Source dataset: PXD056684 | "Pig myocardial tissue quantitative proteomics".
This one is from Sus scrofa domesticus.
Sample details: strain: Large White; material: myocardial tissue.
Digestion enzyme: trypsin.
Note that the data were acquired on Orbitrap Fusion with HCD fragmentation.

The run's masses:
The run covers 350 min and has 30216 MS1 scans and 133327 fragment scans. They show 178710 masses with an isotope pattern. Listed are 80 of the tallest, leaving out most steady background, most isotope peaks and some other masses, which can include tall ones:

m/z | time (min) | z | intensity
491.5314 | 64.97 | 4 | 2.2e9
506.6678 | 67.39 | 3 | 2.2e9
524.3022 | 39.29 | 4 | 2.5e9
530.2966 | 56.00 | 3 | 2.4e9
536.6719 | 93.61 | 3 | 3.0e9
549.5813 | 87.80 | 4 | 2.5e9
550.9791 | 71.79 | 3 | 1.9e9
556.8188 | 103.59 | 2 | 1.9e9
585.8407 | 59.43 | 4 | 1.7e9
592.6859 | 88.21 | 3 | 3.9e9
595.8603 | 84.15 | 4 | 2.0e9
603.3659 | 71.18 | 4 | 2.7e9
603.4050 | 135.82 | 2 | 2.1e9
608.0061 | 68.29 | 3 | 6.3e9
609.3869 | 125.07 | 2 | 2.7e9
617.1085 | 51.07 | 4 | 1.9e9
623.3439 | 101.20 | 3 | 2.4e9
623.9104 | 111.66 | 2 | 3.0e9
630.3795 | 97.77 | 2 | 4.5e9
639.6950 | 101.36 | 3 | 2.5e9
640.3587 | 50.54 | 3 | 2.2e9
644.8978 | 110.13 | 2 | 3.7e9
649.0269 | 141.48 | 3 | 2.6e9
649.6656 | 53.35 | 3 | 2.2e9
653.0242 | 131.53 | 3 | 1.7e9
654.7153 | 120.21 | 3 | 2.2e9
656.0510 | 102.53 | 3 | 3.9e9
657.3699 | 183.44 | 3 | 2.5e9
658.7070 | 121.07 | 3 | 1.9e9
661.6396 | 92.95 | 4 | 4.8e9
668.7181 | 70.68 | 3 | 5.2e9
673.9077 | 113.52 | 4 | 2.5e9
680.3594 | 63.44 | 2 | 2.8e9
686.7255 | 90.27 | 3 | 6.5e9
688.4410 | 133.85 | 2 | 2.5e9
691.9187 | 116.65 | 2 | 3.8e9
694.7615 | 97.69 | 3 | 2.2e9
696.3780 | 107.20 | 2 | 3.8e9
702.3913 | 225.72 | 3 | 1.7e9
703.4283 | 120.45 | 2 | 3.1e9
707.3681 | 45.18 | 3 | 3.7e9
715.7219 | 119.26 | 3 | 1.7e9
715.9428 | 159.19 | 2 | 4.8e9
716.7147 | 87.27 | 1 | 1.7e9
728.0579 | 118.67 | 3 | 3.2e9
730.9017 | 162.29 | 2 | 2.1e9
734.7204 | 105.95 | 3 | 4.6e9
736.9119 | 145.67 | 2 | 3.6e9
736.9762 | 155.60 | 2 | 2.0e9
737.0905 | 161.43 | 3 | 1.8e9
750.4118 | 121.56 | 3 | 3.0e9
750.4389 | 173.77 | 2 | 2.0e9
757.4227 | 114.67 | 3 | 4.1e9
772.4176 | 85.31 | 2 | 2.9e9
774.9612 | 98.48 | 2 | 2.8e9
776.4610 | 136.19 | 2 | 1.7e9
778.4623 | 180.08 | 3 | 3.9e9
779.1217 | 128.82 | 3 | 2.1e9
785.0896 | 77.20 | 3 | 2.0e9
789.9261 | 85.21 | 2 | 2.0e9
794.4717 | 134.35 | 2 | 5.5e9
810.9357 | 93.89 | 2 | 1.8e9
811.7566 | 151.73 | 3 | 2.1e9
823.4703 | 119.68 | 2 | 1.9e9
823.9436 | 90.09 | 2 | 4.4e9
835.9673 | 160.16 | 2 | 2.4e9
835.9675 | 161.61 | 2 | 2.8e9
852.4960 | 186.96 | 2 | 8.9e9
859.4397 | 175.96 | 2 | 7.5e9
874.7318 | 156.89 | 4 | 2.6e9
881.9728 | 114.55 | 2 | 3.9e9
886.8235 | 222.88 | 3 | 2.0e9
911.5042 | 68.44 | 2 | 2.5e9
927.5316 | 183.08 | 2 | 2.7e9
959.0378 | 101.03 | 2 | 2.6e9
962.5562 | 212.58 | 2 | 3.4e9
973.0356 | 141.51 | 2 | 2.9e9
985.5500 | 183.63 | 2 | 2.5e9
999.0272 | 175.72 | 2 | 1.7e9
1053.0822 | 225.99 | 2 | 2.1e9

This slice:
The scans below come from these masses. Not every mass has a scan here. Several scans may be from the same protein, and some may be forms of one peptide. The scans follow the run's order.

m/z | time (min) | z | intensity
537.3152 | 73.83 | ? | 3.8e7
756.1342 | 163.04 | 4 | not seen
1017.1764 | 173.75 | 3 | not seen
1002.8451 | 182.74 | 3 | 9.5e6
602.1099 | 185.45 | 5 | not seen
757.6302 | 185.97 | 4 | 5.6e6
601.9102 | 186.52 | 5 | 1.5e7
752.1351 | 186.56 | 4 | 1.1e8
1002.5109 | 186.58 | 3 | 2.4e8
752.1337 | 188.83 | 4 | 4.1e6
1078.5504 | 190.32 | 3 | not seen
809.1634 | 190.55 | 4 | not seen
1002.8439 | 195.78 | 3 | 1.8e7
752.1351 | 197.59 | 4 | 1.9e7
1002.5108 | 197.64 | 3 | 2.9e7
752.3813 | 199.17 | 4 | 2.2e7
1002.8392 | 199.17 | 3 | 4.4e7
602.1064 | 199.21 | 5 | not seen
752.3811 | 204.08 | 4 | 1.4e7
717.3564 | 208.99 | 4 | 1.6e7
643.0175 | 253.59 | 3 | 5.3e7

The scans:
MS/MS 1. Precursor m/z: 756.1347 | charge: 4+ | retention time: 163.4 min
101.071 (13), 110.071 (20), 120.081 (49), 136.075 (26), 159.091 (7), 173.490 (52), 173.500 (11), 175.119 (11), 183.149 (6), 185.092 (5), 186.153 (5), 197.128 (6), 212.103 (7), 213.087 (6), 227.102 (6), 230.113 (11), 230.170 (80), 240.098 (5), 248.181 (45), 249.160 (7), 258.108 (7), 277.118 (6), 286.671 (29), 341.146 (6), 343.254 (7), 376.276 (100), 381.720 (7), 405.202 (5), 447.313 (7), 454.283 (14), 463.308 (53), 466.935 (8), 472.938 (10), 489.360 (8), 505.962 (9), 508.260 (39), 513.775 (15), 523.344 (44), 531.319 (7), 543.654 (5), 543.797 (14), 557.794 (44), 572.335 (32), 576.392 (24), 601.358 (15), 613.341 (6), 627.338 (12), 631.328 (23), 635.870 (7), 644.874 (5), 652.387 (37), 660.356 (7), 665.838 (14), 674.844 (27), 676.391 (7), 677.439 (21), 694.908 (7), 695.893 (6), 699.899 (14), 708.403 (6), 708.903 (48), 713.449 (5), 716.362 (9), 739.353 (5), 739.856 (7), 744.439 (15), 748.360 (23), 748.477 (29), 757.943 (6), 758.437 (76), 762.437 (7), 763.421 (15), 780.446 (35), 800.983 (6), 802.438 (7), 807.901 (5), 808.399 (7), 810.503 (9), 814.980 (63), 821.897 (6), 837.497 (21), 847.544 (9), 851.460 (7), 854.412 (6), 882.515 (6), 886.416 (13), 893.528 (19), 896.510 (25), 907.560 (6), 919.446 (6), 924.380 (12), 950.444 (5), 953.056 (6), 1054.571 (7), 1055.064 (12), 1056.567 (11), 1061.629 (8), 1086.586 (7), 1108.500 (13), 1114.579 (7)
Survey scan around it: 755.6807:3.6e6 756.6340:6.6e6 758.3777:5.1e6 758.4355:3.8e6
Peak annotations: 376.276 -> y1 +K(+229.16), 523.344 -> y2 +F, 652.387 -> y3 +E, 780.446 -> y4 +Q, 893.528 -> y5 +I, 572.335 -> b3 +(+229.16)-RAD, 286.671 -> b3++, 508.260 -> b8++, 1114.579 -> b9 +V, 557.794 -> b9++, 631.328 -> b10++ +F, 674.844 -> b11++ +S, 748.360 -> b12++ +M(+15.99), 821.897 -> b13++ +F, 886.416 -> b14++ +E, 950.444 -> b15++ +Q, 762.437 -> y4-H2O, 763.421 -> y4-NH3, 381.720 -> y4-H2O++, 665.838 -> b11-H2O++, 739.353 -> b12-H2O++, 1086.586 -> a9, 101.071 -> imm Q, 120.081 -> imm F, 230.170 -> cleaved tag, 739.856 -> b12-H2O++ iso1
Best candidate: (+229.16)-RADGANSNVFSM(+15.99)FEQTQIQEFK(+229.16), 99%
From: MYL2 (MYL2, Q8MHY0)

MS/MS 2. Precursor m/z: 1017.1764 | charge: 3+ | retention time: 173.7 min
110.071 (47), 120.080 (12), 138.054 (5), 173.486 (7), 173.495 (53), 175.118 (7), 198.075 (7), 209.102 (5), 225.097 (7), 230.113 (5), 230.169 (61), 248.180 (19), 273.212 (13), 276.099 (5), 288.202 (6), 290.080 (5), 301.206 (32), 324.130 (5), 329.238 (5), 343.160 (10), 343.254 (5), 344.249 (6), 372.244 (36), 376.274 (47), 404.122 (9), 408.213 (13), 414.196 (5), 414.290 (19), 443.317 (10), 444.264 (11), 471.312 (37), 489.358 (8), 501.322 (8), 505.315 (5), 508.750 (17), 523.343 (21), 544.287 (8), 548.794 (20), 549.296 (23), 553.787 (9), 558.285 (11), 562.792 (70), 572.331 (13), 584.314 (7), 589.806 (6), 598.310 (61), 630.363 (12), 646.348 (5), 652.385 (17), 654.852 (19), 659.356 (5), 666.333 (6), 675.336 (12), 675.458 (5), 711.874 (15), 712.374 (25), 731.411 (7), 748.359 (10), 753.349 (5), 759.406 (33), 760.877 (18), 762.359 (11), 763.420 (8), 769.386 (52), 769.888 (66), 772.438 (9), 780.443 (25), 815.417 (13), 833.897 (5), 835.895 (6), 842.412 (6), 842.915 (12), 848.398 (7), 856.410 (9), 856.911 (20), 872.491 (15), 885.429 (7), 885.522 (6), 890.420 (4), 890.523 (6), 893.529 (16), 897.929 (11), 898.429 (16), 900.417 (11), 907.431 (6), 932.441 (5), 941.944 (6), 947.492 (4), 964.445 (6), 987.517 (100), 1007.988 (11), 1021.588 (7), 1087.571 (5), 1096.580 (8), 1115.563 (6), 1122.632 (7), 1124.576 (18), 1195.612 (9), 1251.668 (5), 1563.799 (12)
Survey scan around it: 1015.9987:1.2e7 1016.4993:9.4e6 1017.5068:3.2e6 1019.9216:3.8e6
Peak annotations: 376.274 -> y1 +K(+229.16), 523.343 -> y2 +F, 652.385 -> y3 +E, 780.443 -> y4 +Q, 893.529 -> y5 +I, 1021.588 -> y6 +Q, 1122.632 -> y7 +T, 572.331 -> b3 +(+229.16)-RAD, 762.359 -> b12++, 835.895 -> b13++ +F, 900.417 -> b14++ +E, 964.445 -> b15++ +Q, 763.420 -> y4-NH3, 1096.580 -> b9-H2O, 548.794 -> b9-H2O++, 753.349 -> b12-H2O++, 120.080 -> imm F, 230.169 -> cleaved tag, 549.296 -> b9-H2O++ iso1
Best candidate: (+229.16)-RADGANSNVFS(+27.99)M(+15.99)FEQTQIQEFK(+229.16), 40% or (+229.16)-RADGANS(+27.99)NVFSM(+15.99)FEQTQIQEFK(+229.16), 40%
Positional isomers that this scan does not fully resolve.
From: MYL2 (MYL2, Q8MHY0), if the peptide is right

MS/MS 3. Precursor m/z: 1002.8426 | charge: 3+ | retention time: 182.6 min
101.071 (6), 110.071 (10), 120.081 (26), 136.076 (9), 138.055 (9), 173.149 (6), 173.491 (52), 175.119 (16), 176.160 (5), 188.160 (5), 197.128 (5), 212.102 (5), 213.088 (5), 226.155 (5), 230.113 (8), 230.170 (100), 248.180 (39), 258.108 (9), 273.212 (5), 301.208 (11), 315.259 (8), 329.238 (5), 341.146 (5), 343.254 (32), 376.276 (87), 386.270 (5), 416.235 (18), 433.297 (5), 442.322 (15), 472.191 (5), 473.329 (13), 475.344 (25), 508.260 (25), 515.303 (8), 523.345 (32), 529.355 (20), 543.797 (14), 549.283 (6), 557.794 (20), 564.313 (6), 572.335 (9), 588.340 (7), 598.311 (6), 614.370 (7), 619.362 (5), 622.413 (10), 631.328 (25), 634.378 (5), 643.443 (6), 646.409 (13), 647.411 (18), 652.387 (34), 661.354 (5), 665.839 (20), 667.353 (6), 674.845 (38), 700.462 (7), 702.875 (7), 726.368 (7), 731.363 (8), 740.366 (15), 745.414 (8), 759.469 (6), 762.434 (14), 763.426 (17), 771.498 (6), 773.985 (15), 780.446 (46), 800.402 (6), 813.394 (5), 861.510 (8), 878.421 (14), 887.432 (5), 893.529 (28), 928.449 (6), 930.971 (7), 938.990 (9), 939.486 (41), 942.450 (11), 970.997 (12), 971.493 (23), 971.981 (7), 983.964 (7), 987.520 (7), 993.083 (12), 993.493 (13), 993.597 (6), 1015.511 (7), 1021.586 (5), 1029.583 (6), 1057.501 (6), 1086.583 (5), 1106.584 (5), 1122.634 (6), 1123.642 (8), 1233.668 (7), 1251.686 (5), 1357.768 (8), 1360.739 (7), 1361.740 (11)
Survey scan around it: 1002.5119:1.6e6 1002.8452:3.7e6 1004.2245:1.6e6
Peak annotations: 376.276 -> y1 +K(+229.16), 523.345 -> y2 +F, 652.387 -> y3 +E, 780.446 -> y4 +Q, 893.529 -> y5 +I, 1021.586 -> y6 +Q, 1122.634 -> y7 +T, 386.270 -> b1 +(+229.16)-R, 572.335 -> b3 +AD, 1015.511 -> b8, 508.260 -> b8++, 557.794 -> b9++ +V, 631.328 -> b10++ +F, 674.845 -> b11++ +S, 740.366 -> b12++ +M, 878.421 -> b14++ +FE, 942.450 -> b15++ +Q, 634.378 -> y3-H2O, 762.434 -> y4-H2O, 763.426 -> y4-NH3, 1233.668 -> y8-NH3, 1361.740 -> y9-H2O, 549.283 -> b9-NH3++, 665.839 -> b11-H2O++, 731.363 -> b12-H2O++, 983.964 -> b16-H2O++, 987.520 -> a8, 101.071 -> imm Q, 120.081 -> imm F, 230.170 -> cleaved tag, 1123.642 -> y7 iso1
Best candidate: (+229.16)-RADGANSNVFSMFEQTQIQEFK(+229.16) via the M+1 peak, 85%
From: MYL2 (MYL2, Q8MHY0)

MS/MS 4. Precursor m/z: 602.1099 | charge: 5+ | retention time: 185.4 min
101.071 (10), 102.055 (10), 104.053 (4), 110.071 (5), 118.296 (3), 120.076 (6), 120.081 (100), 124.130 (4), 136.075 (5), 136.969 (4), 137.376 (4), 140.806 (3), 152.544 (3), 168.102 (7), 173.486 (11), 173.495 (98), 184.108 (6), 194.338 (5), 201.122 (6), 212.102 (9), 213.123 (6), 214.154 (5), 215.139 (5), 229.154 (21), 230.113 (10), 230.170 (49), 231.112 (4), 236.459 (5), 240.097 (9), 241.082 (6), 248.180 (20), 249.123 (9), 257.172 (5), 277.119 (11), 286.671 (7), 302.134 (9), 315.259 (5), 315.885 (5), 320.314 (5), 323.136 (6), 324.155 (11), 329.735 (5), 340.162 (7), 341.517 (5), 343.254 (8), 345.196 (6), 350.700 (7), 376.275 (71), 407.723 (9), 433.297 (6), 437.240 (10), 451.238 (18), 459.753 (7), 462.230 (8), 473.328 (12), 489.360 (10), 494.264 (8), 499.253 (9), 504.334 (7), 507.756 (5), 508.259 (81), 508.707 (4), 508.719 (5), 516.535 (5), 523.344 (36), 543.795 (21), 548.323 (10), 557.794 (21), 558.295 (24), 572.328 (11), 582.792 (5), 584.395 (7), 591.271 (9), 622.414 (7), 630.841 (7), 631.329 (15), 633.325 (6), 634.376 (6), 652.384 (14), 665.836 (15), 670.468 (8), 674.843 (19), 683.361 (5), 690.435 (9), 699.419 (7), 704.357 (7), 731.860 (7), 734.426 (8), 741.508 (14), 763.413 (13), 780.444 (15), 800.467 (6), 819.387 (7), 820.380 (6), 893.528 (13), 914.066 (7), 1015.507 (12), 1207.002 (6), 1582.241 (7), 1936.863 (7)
Peak annotations: 376.275 -> y1 +K(+229.16), 523.344 -> y2 +F, 652.384 -> y3 +E, 780.444 -> y4 +Q, 893.528 -> y5 +I, 286.671 -> b3++ +(+229.16)-RAD, 350.700 -> b5++ +GA, 407.723 -> b6++ +N, 451.238 -> b7++ +S, 1015.507 -> b8 +N, 508.259 -> b8++, 557.794 -> b9++ +V, 631.329 -> b10++ +F, 674.843 -> b11++ +S, 634.376 -> y3-H2O, 763.413 -> y4-NH3, 683.361 -> b5-NH3, 499.253 -> b8-H2O++, 665.836 -> b11-H2O++, 212.102 -> internal QT-H2O, 230.113 -> internal QT, 249.123 -> internal FE-CO, 277.119 -> internal FE, 101.071 -> imm Q, 102.055 -> imm E, 104.053 -> imm M, 120.081 -> imm F, 230.170 -> cleaved tag, 558.295 -> b9++ iso1
Best candidate: (+229.16)-RADGANSNVFSMFEQTQIQEFK(+229.16) via the M+1 peak, 98%
From: MYL2 (MYL2, Q8MHY0)

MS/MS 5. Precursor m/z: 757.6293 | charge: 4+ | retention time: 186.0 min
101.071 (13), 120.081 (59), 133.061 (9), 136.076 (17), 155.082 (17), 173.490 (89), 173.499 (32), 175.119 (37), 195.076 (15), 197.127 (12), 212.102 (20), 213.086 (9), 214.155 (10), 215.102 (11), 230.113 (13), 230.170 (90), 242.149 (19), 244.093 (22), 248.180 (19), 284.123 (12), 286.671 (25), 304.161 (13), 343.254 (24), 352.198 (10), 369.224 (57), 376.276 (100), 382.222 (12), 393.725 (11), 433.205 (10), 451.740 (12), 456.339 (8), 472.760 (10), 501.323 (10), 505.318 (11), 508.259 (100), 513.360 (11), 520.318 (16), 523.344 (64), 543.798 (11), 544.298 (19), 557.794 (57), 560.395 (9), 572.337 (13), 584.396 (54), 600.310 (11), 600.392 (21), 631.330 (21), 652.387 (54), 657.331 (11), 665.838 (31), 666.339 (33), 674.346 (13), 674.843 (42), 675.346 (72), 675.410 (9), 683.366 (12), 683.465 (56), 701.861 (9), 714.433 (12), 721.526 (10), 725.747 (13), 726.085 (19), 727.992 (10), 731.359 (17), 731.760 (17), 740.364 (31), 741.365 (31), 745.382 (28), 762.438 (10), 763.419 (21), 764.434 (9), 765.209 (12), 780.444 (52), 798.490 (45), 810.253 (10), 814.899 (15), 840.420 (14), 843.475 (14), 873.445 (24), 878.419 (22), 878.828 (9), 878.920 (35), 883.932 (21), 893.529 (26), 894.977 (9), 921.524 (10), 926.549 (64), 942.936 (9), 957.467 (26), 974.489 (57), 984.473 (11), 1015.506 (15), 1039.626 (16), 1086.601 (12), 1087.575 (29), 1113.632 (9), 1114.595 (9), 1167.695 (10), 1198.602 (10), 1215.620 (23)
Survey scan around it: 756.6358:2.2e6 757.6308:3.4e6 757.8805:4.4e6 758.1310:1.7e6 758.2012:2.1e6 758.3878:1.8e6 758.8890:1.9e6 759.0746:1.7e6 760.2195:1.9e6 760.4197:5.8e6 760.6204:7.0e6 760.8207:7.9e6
Relative to scan 1, the neutral mass is about 5.98 Da heavier. The peaks in common include that scan's b9++, b10++, b11++, y1, y2, y3, y4 and y5.
Peak annotations: 376.276 -> y1 +K(+229.16), 523.344 -> y2 +F, 652.387 -> y3 +E, 780.444 -> y4 +Q, 893.529 -> y5 +I, 840.420 -> y11++, 883.932 -> y12++ +S, 957.467 -> y13++ +F, 572.337 -> b3 +(+229.16)-RAD, 286.671 -> b3++, 1015.506 -> b8, 508.259 -> b8++, 557.794 -> b9++ +V, 631.330 -> b10++ +F, 674.843 -> b11++ +S, 740.364 -> b12++ +M, 762.438 -> y4-H2O, 763.419 -> y4-NH3, 683.366 -> b5-NH3, 665.838 -> b11-H2O++, 731.359 -> b12-H2O++, 244.093 -> internal ADG, 101.071 -> imm Q, 120.081 -> imm F, 230.170 -> cleaved tag, 666.339 -> b11-H2O++ iso1
Best candidate: (+229.16)-RADGANSNVFSMFEQTQIQEFK(+229.16) plus a sodium ion in place of a proton (+21.982 Da), site not determined, 90%
From: MYL2 (MYL2, Q8MHY0)

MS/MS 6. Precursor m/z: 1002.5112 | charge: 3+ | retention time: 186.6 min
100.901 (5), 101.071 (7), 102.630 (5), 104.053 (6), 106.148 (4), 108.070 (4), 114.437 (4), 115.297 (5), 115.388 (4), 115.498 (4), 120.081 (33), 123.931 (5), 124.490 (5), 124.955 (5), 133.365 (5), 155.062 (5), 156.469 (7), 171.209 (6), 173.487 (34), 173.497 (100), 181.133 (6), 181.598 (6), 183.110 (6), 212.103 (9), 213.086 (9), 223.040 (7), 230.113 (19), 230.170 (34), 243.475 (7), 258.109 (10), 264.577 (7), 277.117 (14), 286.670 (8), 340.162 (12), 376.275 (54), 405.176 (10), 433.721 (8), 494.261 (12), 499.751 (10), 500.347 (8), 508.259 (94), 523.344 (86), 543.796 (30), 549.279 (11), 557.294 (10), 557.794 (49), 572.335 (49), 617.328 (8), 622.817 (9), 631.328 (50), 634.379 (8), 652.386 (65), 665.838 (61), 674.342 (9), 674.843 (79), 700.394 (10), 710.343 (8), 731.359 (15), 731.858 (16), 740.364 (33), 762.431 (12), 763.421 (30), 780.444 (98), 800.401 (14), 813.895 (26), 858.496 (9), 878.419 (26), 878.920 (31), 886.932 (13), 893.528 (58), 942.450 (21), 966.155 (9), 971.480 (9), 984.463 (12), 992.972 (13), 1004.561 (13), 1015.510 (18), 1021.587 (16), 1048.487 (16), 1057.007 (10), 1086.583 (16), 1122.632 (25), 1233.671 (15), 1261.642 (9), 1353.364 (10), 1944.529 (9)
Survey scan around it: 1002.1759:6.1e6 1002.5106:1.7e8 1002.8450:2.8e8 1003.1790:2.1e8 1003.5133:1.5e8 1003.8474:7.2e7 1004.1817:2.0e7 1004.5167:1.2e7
Relative to scan 1, this peptide measures about 16.00 Da lighter. Recurring here: that scan's b9++, b10++, b11++, y1, y2, y3, y4 and y5. Moved by the same mass, divided by the ion's charge: that scan's b12++ to 740.364, b13++ to 813.895, b14++ to 878.419, b15++ to 942.450.
Peak annotations: 376.275 -> y1 +K(+229.16), 523.344 -> y2 +F, 652.386 -> y3 +E, 780.444 -> y4 +Q, 893.528 -> y5 +I, 1021.587 -> y6 +Q, 1122.632 -> y7 +T, 572.335 -> b3 +(+229.16)-RAD, 286.670 -> b3++, 700.394 -> b5 +GA, 1015.510 -> b8 +NSN, 508.259 -> b8++, 557.794 -> b9++ +V, 1261.642 -> b10 +F, 631.328 -> b10++, 674.843 -> b11++ +S, 740.364 -> b12++ +M, 813.895 -> b13++ +F, 878.419 -> b14++ +E, 942.450 -> b15++ +Q, 992.972 -> b16++ +T, 1057.007 -> b17++ +Q, 634.379 -> y3-H2O, 762.431 -> y4-H2O, 763.421 -> y4-NH3, 1004.561 -> y6-NH3, 1233.671 -> y8-NH3, 499.751 -> b8-NH3++, 549.279 -> b9-NH3++, 622.817 -> b10-NH3++, 665.838 -> b11-H2O++, 731.359 -> b12-H2O++, 984.463 -> b16-NH3++, 1048.487 -> b17-NH3++, 212.103 -> internal QT-H2O, 230.113 -> internal QT, 258.109 -> internal EQ, 277.117 -> internal FE, 405.176 -> internal FEQ, 101.071 -> imm Q, 104.053 -> imm M, 120.081 -> imm F, 230.170 -> cleaved tag, 731.858 -> b12-H2O++ iso1, 878.920 -> b14++ iso1
Best candidate: (+229.16)-RADGANSNVFSMFEQTQIQEFK(+229.16), 99%
From: MYL2 (MYL2, Q8MHY0)

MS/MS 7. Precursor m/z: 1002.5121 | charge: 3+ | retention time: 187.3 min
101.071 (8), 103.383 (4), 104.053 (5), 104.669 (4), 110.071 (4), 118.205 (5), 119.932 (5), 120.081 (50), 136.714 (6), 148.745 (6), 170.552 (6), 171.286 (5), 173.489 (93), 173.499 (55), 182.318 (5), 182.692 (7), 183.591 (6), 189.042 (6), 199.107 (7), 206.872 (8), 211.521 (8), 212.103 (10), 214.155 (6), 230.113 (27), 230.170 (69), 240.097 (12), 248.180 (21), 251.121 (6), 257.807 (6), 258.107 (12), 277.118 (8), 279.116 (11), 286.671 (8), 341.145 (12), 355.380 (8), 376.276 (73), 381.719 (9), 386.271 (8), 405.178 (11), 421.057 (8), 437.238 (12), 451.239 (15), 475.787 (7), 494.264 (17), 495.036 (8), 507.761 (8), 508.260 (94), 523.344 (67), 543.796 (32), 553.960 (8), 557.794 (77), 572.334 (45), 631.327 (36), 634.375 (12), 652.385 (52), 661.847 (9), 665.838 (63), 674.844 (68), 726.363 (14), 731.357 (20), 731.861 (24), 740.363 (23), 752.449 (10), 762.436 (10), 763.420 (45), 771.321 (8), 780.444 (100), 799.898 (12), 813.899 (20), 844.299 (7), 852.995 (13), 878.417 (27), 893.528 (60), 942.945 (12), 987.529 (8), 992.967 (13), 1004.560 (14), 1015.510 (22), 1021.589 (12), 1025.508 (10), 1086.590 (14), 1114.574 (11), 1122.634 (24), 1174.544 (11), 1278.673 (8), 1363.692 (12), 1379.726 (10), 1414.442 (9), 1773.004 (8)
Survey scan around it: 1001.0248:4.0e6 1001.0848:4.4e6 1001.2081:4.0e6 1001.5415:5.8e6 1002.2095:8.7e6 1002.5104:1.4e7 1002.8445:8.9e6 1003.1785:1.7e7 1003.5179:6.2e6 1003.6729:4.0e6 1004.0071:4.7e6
The same precursor as scan 6. Recurring here: that scan's b16++, y1, y2, y3, y4, y5, y6 and y7.
Peak annotations: 376.276 -> y1 +K(+229.16), 523.344 -> y2 +F, 652.385 -> y3 +E, 780.444 -> y4 +Q, 893.528 -> y5 +I, 1021.589 -> y6 +Q, 1122.634 -> y7 +T, 1379.726 -> y9 +EQ, 386.271 -> b1 +(+229.16)-R, 572.334 -> b3 +AD, 286.671 -> b3++, 451.239 -> b7++, 1015.510 -> b8 +N, 508.260 -> b8++, 1114.574 -> b9 +V, 557.794 -> b9++, 631.327 -> b10++ +F, 674.844 -> b11++ +S, 740.363 -> b12++ +M, 813.899 -> b13++ +F, 878.417 -> b14++ +E, 992.967 -> b16++ +QT, 634.375 -> y3-H2O, 762.436 -> y4-H2O, 763.420 -> y4-NH3, 381.719 -> y4-H2O++, 1004.560 -> y6-NH3, 665.838 -> b11-H2O++, 731.357 -> b12-H2O++, 1086.590 -> a9, 212.103 -> internal QT-H2O, 230.113 -> internal QT, 240.097 -> internal EQ-H2O, 251.121 -> internal MF-CO, 258.107 -> internal EQ, 277.118 -> internal FE, 279.116 -> internal MF, 405.178 -> internal FEQ, 101.071 -> imm Q, 104.053 -> imm M, 120.081 -> imm F, 230.170 -> cleaved tag, 731.861 -> b12-H2O++ iso1
Best candidate: (+229.16)-RADGANSNVFSMFEQTQIQEFK(+229.16), 99%
From: MYL2 (MYL2, Q8MHY0)

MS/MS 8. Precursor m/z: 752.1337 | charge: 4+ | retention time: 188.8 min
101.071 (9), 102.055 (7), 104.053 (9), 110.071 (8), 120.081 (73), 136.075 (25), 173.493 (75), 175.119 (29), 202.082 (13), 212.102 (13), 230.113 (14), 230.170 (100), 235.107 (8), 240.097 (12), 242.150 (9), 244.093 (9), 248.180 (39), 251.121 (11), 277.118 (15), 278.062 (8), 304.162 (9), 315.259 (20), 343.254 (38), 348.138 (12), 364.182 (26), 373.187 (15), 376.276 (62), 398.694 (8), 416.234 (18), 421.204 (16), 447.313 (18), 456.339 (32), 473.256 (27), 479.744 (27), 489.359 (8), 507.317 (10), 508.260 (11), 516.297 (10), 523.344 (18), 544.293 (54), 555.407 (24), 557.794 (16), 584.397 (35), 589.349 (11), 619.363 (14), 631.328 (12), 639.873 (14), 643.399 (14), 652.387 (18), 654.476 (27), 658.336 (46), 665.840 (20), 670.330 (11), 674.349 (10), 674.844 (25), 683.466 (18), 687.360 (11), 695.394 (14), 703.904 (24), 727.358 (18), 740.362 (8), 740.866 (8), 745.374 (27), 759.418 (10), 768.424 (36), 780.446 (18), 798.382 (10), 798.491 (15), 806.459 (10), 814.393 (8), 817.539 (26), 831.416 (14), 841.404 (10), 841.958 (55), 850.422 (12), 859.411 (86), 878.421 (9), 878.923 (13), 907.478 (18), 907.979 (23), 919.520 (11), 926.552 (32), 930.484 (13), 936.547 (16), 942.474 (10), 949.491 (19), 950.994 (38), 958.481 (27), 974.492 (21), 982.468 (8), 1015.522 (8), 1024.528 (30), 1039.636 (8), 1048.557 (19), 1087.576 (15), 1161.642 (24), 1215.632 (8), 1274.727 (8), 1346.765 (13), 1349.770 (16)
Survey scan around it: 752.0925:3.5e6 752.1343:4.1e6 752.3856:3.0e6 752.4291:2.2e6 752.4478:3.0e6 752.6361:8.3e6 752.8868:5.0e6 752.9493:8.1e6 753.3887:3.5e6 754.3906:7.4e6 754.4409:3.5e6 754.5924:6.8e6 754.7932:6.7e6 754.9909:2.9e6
The same neutral mass as scan 6, at another charge, but 2 min later. Shared peaks include that scan's b10++, b11++, b12++, b14++, y1, y2, y3 and y4.
Peak annotations: 376.276 -> y1 +K(+229.16), 523.344 -> y2 +F, 652.387 -> y3 +E, 780.446 -> y4 +Q, 508.260 -> b8++, 557.794 -> b9++ +V, 631.328 -> b10++ +F, 674.844 -> b11++ +S, 740.362 -> b12++ +M, 878.421 -> b14++ +FE, 665.840 -> b11-H2O++, 101.071 -> imm Q, 102.055 -> imm E, 104.053 -> imm M, 120.081 -> imm F, 230.170 -> cleaved tag, 740.866 -> b12++ iso1, 878.923 -> b14++ iso1
Best candidate: (+229.16)-RADGANSNVFSMFEQTQIQEFK(+229.16), 90%
From: MYL2 (MYL2, Q8MHY0)

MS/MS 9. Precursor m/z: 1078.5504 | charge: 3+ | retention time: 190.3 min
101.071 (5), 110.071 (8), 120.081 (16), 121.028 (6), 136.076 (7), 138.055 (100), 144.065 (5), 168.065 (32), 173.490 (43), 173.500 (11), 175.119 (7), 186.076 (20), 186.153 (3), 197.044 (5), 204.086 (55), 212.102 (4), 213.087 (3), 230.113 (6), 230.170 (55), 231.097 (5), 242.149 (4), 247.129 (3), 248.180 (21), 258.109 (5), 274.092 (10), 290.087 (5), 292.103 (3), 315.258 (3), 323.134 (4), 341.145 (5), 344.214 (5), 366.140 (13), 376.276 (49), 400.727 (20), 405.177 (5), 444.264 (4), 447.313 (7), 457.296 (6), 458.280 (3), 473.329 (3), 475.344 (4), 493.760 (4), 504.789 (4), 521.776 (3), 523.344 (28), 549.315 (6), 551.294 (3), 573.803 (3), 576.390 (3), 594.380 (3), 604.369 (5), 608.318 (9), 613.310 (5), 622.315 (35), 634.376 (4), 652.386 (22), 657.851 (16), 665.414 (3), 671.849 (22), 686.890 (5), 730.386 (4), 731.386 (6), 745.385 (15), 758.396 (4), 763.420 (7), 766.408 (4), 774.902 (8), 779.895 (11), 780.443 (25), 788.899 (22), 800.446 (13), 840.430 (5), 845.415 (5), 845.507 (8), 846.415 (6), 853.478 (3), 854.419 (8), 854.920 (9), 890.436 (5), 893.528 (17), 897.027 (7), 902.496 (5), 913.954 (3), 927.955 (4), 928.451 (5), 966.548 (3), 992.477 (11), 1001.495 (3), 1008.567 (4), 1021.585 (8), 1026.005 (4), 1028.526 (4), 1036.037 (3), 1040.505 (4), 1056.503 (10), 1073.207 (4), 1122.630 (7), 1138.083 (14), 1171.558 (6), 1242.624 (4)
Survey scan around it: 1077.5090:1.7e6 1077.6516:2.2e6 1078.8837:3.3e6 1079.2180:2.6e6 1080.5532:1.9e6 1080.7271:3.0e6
Compared with scan 7, the neutral mass is about 228.11 Da heavier. Shared peaks include that scan's y1, y2, y3, y4, y5, y6 and y7. Shifted by that mass, divided by the ion's charge: that scan's b3 to 800.446 (b4 here), b3++ to 400.727 (b4++ here), b8++ to 622.315 (b9++ here), b9++ to 671.849 (b10++ here), b10++ to 745.385 (b11++ here).
Peak annotations: 376.276 -> y1 +K(+229.16), 523.344 -> y2 +F, 652.386 -> y3 +E, 780.443 -> y4 +Q, 893.528 -> y5 +I, 1021.585 -> y6 +Q, 1122.630 -> y7 +T, 458.280 -> b1 +(+229.16)-K(+100.02), 800.446 -> b4 +RAD, 400.727 -> b4++, 521.776 -> b7++ +GAN, 622.315 -> b9++ +SN, 671.849 -> b10++ +V, 745.385 -> b11++ +F, 788.899 -> b12++ +S, 854.419 -> b13++ +M, 927.955 -> b14++ +F, 992.477 -> b15++ +E, 1056.503 -> b16++ +Q, 634.376 -> y3-H2O, 763.420 -> y4-NH3, 613.310 -> b9-H2O++, 779.895 -> b12-H2O++, 845.415 -> b13-H2O++, 405.177 -> internal FEQ, 101.071 -> imm Q, 120.081 -> imm F, 230.170 -> cleaved tag, 854.920 -> b13++ iso1, 928.451 -> b14++ iso1
Best candidate: (+229.16)-K(+100.02)RADGANSNVFSMFEQTQIQEFK(+229.16), 85%
From: MYL2 (MYL2, Q8MHY0)

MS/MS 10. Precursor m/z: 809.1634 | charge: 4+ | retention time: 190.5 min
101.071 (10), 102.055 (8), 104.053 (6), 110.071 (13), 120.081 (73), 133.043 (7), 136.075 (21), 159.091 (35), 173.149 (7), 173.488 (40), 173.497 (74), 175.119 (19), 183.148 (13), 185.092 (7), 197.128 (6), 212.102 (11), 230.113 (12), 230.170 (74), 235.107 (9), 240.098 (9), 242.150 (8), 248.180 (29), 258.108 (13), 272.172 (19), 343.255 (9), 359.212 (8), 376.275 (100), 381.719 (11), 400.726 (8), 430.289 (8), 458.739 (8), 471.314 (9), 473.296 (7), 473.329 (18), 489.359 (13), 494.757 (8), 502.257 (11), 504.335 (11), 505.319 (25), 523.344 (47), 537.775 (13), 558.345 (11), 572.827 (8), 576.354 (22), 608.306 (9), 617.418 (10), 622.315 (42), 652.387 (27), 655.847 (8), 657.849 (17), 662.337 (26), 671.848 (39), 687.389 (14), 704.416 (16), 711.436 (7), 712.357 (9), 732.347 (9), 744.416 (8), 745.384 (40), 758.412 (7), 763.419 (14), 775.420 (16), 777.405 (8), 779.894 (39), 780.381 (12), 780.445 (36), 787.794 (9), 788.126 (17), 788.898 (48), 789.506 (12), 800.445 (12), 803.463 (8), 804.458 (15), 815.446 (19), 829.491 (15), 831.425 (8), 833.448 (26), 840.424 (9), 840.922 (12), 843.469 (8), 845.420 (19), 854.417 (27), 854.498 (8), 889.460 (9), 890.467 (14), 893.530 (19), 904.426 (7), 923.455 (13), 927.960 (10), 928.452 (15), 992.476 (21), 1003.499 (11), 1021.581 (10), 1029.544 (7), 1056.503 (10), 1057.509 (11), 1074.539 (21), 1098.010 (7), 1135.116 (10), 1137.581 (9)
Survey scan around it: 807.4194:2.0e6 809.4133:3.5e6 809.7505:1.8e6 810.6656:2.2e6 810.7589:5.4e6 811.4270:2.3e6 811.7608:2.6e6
Same neutral mass as scan 9, at another charge and at about the same time. Recurring here: that scan's b15++, b16++, y1, y2, y3, y4, y5 and y6.
Peak annotations: 376.275 -> y1 +K(+229.16), 523.344 -> y2 +F, 652.387 -> y3 +E, 780.445 -> y4 +Q, 893.530 -> y5 +I, 1021.581 -> y6 +Q, 800.445 -> b4, 400.726 -> b4++, 622.315 -> b9++, 671.848 -> b10++ +V, 745.384 -> b11++ +F, 788.898 -> b12++ +S, 854.417 -> b13++ +M, 927.960 -> b14++ +F, 992.476 -> b15++ +E, 1056.503 -> b16++ +Q, 763.419 -> y4-NH3, 381.719 -> y4-H2O++, 779.894 -> b12-H2O++, 780.381 -> b12-NH3++, 845.420 -> b13-H2O++, 430.289 -> a1, 101.071 -> imm Q, 102.055 -> imm E, 104.053 -> imm M, 120.081 -> imm F, 230.170 -> cleaved tag
Best candidate: (+229.16)-K(+100.02)RADGANSNVFSMFEQTQIQEFK(+229.16), 85%
From: MYL2 (MYL2, Q8MHY0)

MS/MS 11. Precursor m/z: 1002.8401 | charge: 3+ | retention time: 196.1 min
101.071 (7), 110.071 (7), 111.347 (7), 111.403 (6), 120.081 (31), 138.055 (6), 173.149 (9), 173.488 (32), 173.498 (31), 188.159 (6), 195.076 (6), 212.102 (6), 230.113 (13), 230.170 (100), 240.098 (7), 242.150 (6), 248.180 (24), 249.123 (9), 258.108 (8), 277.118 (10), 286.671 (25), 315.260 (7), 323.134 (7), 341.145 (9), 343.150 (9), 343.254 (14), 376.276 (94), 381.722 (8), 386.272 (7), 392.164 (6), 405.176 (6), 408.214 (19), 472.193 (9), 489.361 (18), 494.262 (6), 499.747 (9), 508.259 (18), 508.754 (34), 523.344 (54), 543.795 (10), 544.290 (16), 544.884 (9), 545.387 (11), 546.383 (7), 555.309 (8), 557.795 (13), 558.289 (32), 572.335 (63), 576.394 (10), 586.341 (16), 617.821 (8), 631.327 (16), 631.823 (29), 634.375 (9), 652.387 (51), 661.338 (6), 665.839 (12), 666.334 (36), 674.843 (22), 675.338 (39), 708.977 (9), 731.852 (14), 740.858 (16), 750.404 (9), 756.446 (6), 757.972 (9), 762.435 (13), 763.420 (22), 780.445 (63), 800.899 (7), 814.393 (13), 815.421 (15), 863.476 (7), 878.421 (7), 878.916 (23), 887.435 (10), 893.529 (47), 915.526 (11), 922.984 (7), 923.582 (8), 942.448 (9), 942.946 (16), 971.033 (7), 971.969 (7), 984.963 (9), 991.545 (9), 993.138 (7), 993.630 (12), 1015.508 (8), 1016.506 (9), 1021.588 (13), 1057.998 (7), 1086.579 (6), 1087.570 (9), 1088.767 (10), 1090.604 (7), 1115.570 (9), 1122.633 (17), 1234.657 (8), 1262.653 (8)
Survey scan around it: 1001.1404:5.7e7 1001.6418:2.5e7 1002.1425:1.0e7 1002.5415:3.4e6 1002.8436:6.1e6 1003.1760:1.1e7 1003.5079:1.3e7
Against scan 7, this peptide measures about 0.98 Da heavier. The peaks in common include that scan's b3++, y1, y2, y3, y4, y5, y6 and y7. Moved by the same mass, divided by the ion's charge: that scan's b8 to 1016.506, b8++ to 508.754, b9 to 1115.570, b9++ to 558.289, b10++ to 631.823.
Peak annotations: 376.276 -> y1 +K(+229.16), 523.344 -> y2 +F, 652.387 -> y3 +E, 780.445 -> y4 +Q, 893.529 -> y5 +I, 1021.588 -> y6 +Q, 1122.633 -> y7 +T, 386.272 -> b1 +(+229.16)-R, 572.335 -> b3 +AD, 286.671 -> b3++, 815.421 -> b6 +GAN(+0.98), 408.214 -> b6++, 1016.506 -> b8 +SN, 508.754 -> b8++, 1115.570 -> b9 +V, 558.289 -> b9++, 631.823 -> b10++ +F, 675.338 -> b11++ +S, 740.858 -> b12++ +M, 814.393 -> b13++ +F, 878.916 -> b14++ +E, 942.946 -> b15++ +Q, 634.375 -> y3-H2O, 762.435 -> y4-H2O, 763.420 -> y4-NH3, 381.722 -> y4-H2O++, 555.309 -> b3-NH3, 499.747 -> b8-H2O++, 666.334 -> b11-H2O++, 731.852 -> b12-H2O++, 984.963 -> b16-NH3++, 1087.570 -> a9, 212.102 -> internal QT-H2O, 230.113 -> internal QT, 240.098 -> internal EQ-H2O, 242.150 -> internal QI, 249.123 -> internal FE-CO, 258.108 -> internal EQ, 277.118 -> internal FE, 405.176 -> internal FEQ, 101.071 -> imm Q, 120.081 -> imm F, 230.170 -> cleaved tag
Best candidate: (+229.16)-RADGAN(+0.98)SNVFSMFEQTQIQEFK(+229.16), 95%
From: MYL2 (MYL2, Q8MHY0)

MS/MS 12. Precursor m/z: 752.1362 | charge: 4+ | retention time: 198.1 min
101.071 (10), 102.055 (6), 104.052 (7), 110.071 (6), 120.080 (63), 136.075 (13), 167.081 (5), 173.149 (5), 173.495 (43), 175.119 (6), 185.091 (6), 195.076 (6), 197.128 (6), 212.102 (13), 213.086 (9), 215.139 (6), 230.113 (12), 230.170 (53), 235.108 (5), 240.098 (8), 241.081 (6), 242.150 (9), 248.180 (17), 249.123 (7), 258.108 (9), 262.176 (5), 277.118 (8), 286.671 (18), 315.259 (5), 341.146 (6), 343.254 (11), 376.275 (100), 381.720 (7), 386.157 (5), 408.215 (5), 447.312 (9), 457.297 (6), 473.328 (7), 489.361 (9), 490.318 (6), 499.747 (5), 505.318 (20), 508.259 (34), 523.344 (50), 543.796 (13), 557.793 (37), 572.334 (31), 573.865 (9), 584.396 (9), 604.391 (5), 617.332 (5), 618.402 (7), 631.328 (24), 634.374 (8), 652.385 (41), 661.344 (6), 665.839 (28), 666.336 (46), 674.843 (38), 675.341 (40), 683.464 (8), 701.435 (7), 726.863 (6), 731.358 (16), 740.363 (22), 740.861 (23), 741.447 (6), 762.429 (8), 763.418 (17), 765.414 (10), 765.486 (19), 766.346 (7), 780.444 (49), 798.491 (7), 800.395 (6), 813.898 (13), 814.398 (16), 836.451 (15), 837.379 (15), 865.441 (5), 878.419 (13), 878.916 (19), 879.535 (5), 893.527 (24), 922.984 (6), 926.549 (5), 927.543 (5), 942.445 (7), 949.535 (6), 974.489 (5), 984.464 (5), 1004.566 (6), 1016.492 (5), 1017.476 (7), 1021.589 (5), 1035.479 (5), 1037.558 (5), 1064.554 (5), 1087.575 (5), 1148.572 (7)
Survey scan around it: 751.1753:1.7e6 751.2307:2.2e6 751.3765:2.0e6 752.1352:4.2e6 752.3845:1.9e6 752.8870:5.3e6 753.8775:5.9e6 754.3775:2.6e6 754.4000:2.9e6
Same neutral mass as scan 7, at another charge, but 11 min later. The peaks in common include that scan's b13++, b14++, y1, y2, y3, y4, y5 and y6.
Peak annotations: 376.275 -> y1 +K(+229.16), 523.344 -> y2 +F, 262.176 -> y2++, 652.385 -> y3 +E, 780.444 -> y4 +Q, 893.527 -> y5 +I, 1021.589 -> y6 +Q, 572.334 -> b3 +(+229.16)-RAD, 286.671 -> b3++, 508.259 -> b8++, 557.793 -> b9++ +V, 631.328 -> b10++ +F, 674.843 -> b11++ +S, 740.363 -> b12++ +M, 813.898 -> b13++ +F, 878.419 -> b14++ +E, 942.445 -> b15++ +Q, 634.374 -> y3-H2O, 762.429 -> y4-H2O, 763.418 -> y4-NH3, 381.720 -> y4-H2O++, 1004.566 -> y6-NH3, 617.332 -> y8-NH3++, 499.747 -> b8-NH3++, 665.839 -> b11-H2O++, 666.336 -> b11-NH3++, 731.358 -> b12-H2O++, 984.464 -> b16-NH3++, 212.102 -> internal QT-H2O, 230.113 -> internal QT, 235.108 -> internal FS, 240.098 -> internal EQ-H2O, 242.150 -> internal QI, 249.123 -> internal FE-CO, 258.108 -> internal EQ, 277.118 -> internal FE, 101.071 -> imm Q, 102.055 -> imm E, 104.052 -> imm M, 120.080 -> imm F, 230.170 -> cleaved tag, 675.341 -> b11++ iso1, 740.861 -> b12++ iso1, 814.398 -> b13++ iso1, 878.916 -> b14++ iso1
Best candidate: (+229.16)-RADGANSNVFSMFEQTQIQEFK(+229.16), 99%
From: MYL2 (MYL2, Q8MHY0)

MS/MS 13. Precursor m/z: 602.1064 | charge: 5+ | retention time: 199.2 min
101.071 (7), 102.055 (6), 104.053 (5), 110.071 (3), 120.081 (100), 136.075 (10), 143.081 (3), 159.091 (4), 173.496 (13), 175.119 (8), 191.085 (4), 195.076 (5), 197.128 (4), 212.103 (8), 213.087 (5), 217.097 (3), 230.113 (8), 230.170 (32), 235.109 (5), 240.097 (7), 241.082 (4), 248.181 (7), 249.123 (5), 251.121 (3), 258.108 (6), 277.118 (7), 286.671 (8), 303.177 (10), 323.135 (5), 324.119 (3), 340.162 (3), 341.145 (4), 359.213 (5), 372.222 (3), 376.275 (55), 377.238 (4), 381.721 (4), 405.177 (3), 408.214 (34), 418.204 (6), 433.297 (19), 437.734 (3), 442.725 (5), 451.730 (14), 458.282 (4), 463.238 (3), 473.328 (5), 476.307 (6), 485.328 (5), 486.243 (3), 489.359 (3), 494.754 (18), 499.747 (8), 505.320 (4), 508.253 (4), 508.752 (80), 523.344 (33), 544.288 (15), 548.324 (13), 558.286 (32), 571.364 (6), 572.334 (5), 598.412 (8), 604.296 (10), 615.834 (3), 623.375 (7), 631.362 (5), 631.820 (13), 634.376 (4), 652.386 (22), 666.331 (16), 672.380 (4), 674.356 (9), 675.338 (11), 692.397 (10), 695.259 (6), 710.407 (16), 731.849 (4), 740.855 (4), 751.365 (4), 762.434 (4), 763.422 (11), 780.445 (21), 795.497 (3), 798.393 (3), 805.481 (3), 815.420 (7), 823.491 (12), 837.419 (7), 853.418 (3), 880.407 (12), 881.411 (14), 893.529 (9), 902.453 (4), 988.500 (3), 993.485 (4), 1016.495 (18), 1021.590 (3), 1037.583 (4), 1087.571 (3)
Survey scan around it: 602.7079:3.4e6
The same neutral mass as scan 11, in a different charge state, but 3 min later. Shared peaks include scan 11's b11++, b12++, y1, y2, y3, y4, y5 and y6.
Peak annotations: 376.275 -> y1 +K(+229.16), 523.344 -> y2 +F, 652.386 -> y3 +E, 780.445 -> y4 +Q, 893.529 -> y5 +I, 1021.590 -> y6 +Q, 572.334 -> b3 +(+229.16)-RAD, 286.671 -> b3++, 815.420 -> b6 +GAN(+0.98), 408.214 -> b6++, 902.453 -> b7 +S, 451.730 -> b7++, 1016.495 -> b8 +N, 508.752 -> b8++, 558.286 -> b9++ +V, 631.820 -> b10++ +F, 675.338 -> b11++ +S, 740.855 -> b12++ +M, 634.376 -> y3-H2O, 762.434 -> y4-H2O, 763.422 -> y4-NH3, 381.721 -> y4-H2O++, 798.393 -> b6-NH3, 442.725 -> b7-H2O++, 499.747 -> b8-H2O++, 666.331 -> b11-H2O++, 731.849 -> b12-H2O++, 988.500 -> a8, 212.103 -> internal QT-H2O, 217.097 -> internal FS-H2O, 230.113 -> internal QT, 235.109 -> internal FS, 240.097 -> internal EQ-H2O, 249.123 -> internal FE-CO, 258.108 -> internal EQ, 277.118 -> internal FE, 405.177 -> internal FEQ, 101.071 -> imm Q, 102.055 -> imm E, 104.053 -> imm M, 120.081 -> imm F, 230.170 -> cleaved tag
Best candidate: (+229.16)-RADGAN(+0.98)SNVFSMFEQTQIQEFK(+229.16), 95%
From: MYL2 (MYL2, Q8MHY0)

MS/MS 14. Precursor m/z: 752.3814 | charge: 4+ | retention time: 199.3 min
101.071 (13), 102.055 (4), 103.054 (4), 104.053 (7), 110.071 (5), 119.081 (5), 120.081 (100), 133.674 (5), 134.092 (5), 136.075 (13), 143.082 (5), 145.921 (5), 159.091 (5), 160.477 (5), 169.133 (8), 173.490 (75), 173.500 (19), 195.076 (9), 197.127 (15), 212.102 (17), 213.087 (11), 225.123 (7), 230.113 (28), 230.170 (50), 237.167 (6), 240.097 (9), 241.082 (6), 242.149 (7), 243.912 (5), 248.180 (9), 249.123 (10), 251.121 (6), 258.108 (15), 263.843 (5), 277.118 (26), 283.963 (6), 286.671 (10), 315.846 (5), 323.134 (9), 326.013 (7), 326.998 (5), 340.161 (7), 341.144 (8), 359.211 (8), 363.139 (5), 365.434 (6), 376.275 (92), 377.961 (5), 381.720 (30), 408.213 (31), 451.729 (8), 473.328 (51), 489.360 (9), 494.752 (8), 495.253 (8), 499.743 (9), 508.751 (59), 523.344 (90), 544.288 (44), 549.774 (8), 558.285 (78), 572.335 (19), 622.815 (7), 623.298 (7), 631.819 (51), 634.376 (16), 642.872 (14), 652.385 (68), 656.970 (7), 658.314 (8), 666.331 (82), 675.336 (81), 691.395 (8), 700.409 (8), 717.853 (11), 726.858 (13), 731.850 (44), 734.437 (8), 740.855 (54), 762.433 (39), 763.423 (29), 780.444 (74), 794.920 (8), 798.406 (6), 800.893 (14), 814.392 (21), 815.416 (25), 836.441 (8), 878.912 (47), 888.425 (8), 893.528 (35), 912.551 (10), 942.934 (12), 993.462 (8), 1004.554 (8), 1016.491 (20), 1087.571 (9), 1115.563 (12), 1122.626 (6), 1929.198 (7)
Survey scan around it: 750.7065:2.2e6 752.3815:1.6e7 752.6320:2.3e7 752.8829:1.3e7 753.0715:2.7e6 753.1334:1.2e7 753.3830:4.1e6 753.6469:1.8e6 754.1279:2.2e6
The same neutral mass as scan 13, at another charge and at about the same time. The peaks in common include scan 13's b10++, b11++, b12++, y1, y2, y3, y4 and y5.
Peak annotations: 376.275 -> y1 +K(+229.16), 523.344 -> y2 +F, 652.385 -> y3 +E, 780.444 -> y4 +Q, 893.528 -> y5 +I, 1122.626 -> y7 +TQ, 572.335 -> b3 +(+229.16)-RAD, 286.671 -> b3++, 815.416 -> b6 +GAN(+0.98), 408.213 -> b6++, 451.729 -> b7++ +S, 1016.491 -> b8 +N, 508.751 -> b8++, 1115.563 -> b9 +V, 558.285 -> b9++, 631.819 -> b10++ +F, 675.336 -> b11++ +S, 740.855 -> b12++ +M, 814.392 -> b13++ +F, 878.912 -> b14++ +E, 942.934 -> b15++ +Q, 993.462 -> b16++ +T, 634.376 -> y3-H2O, 762.433 -> y4-H2O, 763.423 -> y4-NH3, 381.720 -> y4-H2O++, 1004.554 -> y6-NH3, 499.743 -> b8-H2O++, 549.774 -> b9-NH3++, 622.815 -> b10-H2O++, 666.331 -> b11-H2O++, 731.850 -> b12-H2O++, 1087.571 -> a9, 212.102 -> internal QT-H2O, 230.113 -> internal QT, 240.097 -> internal EQ-H2O, 242.149 -> internal QI, 249.123 -> internal FE-CO, 258.108 -> internal EQ, 277.118 -> internal FE, 101.071 -> imm Q, 102.055 -> imm E, 104.053 -> imm M, 120.081 -> imm F, 230.170 -> cleaved tag
Best candidate: (+229.16)-RADGAN(+0.98)SNVFSMFEQTQIQEFK(+229.16), 95%
From: MYL2 (MYL2, Q8MHY0)

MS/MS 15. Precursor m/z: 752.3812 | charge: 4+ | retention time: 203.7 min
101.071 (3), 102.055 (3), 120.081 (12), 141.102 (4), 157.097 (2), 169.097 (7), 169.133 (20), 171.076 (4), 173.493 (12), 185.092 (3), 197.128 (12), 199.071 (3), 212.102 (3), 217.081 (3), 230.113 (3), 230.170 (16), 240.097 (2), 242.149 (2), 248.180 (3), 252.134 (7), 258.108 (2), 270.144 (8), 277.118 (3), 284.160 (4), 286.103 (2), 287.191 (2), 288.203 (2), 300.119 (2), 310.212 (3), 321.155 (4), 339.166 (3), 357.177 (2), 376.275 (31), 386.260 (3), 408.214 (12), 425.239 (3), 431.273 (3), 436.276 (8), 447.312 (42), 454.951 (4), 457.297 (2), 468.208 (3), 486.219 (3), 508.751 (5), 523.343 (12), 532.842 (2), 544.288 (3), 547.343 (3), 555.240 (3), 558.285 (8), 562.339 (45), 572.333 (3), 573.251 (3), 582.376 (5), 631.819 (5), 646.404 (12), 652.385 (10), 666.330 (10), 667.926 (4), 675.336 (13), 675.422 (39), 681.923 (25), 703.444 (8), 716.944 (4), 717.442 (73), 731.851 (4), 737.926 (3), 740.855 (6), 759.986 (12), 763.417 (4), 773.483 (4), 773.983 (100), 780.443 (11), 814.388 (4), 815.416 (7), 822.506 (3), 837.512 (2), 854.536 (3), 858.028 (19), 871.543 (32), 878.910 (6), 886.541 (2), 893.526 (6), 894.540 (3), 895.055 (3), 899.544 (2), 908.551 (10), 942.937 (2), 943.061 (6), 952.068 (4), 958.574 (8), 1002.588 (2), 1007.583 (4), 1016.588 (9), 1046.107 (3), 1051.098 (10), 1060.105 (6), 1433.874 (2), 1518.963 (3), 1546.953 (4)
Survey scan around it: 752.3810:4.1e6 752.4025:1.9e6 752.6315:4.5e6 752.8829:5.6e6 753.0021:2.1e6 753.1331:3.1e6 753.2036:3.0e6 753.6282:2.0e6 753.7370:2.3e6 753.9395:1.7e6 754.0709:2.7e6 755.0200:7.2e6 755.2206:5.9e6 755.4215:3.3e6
Same neutral mass as scan 13, in a different charge state, but 4 min later. Shared peaks include scan 13's b10++, b11++, b12++, y1, y2, y3, y4 and y5.
Peak annotations: 376.275 -> y1 +K(+229.16), 523.343 -> y2 +F, 652.385 -> y3 +E, 780.443 -> y4 +Q, 893.526 -> y5 +I, 572.333 -> b3 +(+229.16)-RAD, 815.416 -> b6 +GAN(+0.98), 408.214 -> b6++, 508.751 -> b8++ +SN, 558.285 -> b9++ +V, 631.819 -> b10++ +F, 675.336 -> b11++ +S, 740.855 -> b12++ +M, 814.388 -> b13++ +F, 878.910 -> b14++ +E, 942.937 -> b15++ +Q, 763.417 -> y4-NH3, 666.330 -> b11-H2O++, 731.851 -> b12-H2O++, 101.071 -> imm Q, 102.055 -> imm E, 120.081 -> imm F, 230.170 -> cleaved tag
Best candidate: (+229.16)-RADGAN(+0.98)SNVFSMFEQTQIQEFK(+229.16), 95%
From: MYL2 (MYL2, Q8MHY0)

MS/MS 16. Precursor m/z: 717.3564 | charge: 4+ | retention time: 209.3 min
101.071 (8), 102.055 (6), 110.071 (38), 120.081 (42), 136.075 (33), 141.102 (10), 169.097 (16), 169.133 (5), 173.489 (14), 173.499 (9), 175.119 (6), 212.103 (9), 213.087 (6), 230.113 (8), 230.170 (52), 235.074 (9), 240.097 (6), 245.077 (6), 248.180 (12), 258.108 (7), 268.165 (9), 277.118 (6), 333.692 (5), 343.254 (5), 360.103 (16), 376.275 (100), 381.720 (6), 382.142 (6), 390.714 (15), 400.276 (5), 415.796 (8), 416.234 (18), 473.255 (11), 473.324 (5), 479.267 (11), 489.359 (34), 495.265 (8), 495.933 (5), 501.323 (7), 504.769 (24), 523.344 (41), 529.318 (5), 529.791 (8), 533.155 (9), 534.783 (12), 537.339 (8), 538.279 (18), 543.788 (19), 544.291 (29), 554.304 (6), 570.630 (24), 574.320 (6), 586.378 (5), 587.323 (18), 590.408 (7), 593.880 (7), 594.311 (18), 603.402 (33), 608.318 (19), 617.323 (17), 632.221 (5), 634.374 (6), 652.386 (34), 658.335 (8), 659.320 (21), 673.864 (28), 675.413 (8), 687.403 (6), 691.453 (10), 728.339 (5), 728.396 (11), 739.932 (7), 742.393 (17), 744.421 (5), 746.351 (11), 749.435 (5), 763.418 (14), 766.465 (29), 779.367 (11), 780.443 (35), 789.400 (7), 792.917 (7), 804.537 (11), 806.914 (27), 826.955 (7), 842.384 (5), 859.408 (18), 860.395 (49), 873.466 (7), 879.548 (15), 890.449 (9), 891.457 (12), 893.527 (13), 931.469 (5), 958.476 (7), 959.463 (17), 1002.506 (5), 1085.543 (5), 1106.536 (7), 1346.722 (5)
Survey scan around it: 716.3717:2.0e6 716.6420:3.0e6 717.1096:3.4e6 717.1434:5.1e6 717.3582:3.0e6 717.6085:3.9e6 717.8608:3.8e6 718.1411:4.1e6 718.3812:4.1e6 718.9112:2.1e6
Against scan 13, this peptide measures about 140.10 Da lighter. Shared peaks include that scan's y1, y2, y3, y4 and y5.
Peak annotations: 376.275 -> y1 +K(+229.16), 523.344 -> y2 +F, 652.386 -> y3 +E, 780.443 -> y4 +Q, 893.527 -> y5 +I, 416.234 -> b2 +(+229.16)-AD, 473.255 -> b3 +G, 544.291 -> b4 +A, 659.320 -> b5 +N(+0.98), 746.351 -> b6 +S, 860.395 -> b7 +N, 959.463 -> b8 +V, 1106.536 -> b9 +F, 634.374 -> y3-H2O, 763.418 -> y4-NH3, 381.720 -> y4-H2O++, 728.339 -> b6-H2O, 842.384 -> b7-H2O, 931.469 -> a8, 382.142 -> internal FSM(+15.99), 101.071 -> imm Q, 102.055 -> imm E, 120.081 -> imm F, 230.170 -> cleaved tag
Best candidate: (+229.16)-ADGAN(+0.98)SNVFSM(+15.99)FEQTQIQEFK(+229.16), 95%
From: MYL2 (MYL2, Q8MHY0)

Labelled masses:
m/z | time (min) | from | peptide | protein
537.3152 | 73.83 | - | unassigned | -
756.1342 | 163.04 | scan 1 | (+229.16)-RADGANSNVFSM(+15.99)FEQTQIQEFK(+229.16) | MYL2
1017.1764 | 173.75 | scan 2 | (+229.16)-RADGANSNVFS(+27.99)M(+15.99)FEQTQIQEFK(+229.16) (only a guess) | MYL2, if the peptide is right
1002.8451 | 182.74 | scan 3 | (+229.16)-RADGANSNVFSMFEQTQIQEFK(+229.16) via the M+1 peak | MYL2
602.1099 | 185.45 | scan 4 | (+229.16)-RADGANSNVFSMFEQTQIQEFK(+229.16) via the M+1 peak | MYL2
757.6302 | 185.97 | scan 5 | (+229.16)-RADGANSNVFSMFEQTQIQEFK(+229.16), carrying a sodium ion in place of a proton (+21.982 Da) at an undetermined site | MYL2
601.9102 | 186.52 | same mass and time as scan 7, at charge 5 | (+229.16)-RADGANSNVFSMFEQTQIQEFK(+229.16) | MYL2
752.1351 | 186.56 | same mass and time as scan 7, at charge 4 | (+229.16)-RADGANSNVFSMFEQTQIQEFK(+229.16) | MYL2
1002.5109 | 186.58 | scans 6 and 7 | (+229.16)-RADGANSNVFSMFEQTQIQEFK(+229.16) | MYL2
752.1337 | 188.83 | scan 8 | (+229.16)-RADGANSNVFSMFEQTQIQEFK(+229.16) | MYL2
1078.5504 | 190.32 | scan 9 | (+229.16)-K(+100.02)RADGANSNVFSMFEQTQIQEFK(+229.16) | MYL2
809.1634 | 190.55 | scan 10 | (+229.16)-K(+100.02)RADGANSNVFSMFEQTQIQEFK(+229.16) | MYL2
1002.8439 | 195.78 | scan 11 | (+229.16)-RADGAN(+0.98)SNVFSMFEQTQIQEFK(+229.16) | MYL2
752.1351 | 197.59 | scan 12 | (+229.16)-RADGANSNVFSMFEQTQIQEFK(+229.16) | MYL2
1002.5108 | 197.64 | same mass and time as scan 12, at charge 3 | (+229.16)-RADGANSNVFSMFEQTQIQEFK(+229.16) | MYL2
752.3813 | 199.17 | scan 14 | (+229.16)-RADGAN(+0.98)SNVFSMFEQTQIQEFK(+229.16) | MYL2
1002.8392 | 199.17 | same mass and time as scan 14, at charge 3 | (+229.16)-RADGAN(+0.98)SNVFSMFEQTQIQEFK(+229.16) | MYL2
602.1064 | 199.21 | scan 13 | (+229.16)-RADGAN(+0.98)SNVFSMFEQTQIQEFK(+229.16) | MYL2
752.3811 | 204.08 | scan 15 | (+229.16)-RADGAN(+0.98)SNVFSMFEQTQIQEFK(+229.16) | MYL2
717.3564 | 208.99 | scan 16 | (+229.16)-ADGAN(+0.98)SNVFSM(+15.99)FEQTQIQEFK(+229.16) | MYL2
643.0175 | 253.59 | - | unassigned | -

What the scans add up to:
- Scans 1, 3, 4, 5, 6, 7, 8, 9, 10, 11, 12, 13, 14, 15 and 16: 3 peptides of MYL2 (MYL2, Q8MHY0). These scans cover residues 8-30 of its 166 residues. Scan 2 may belong here too.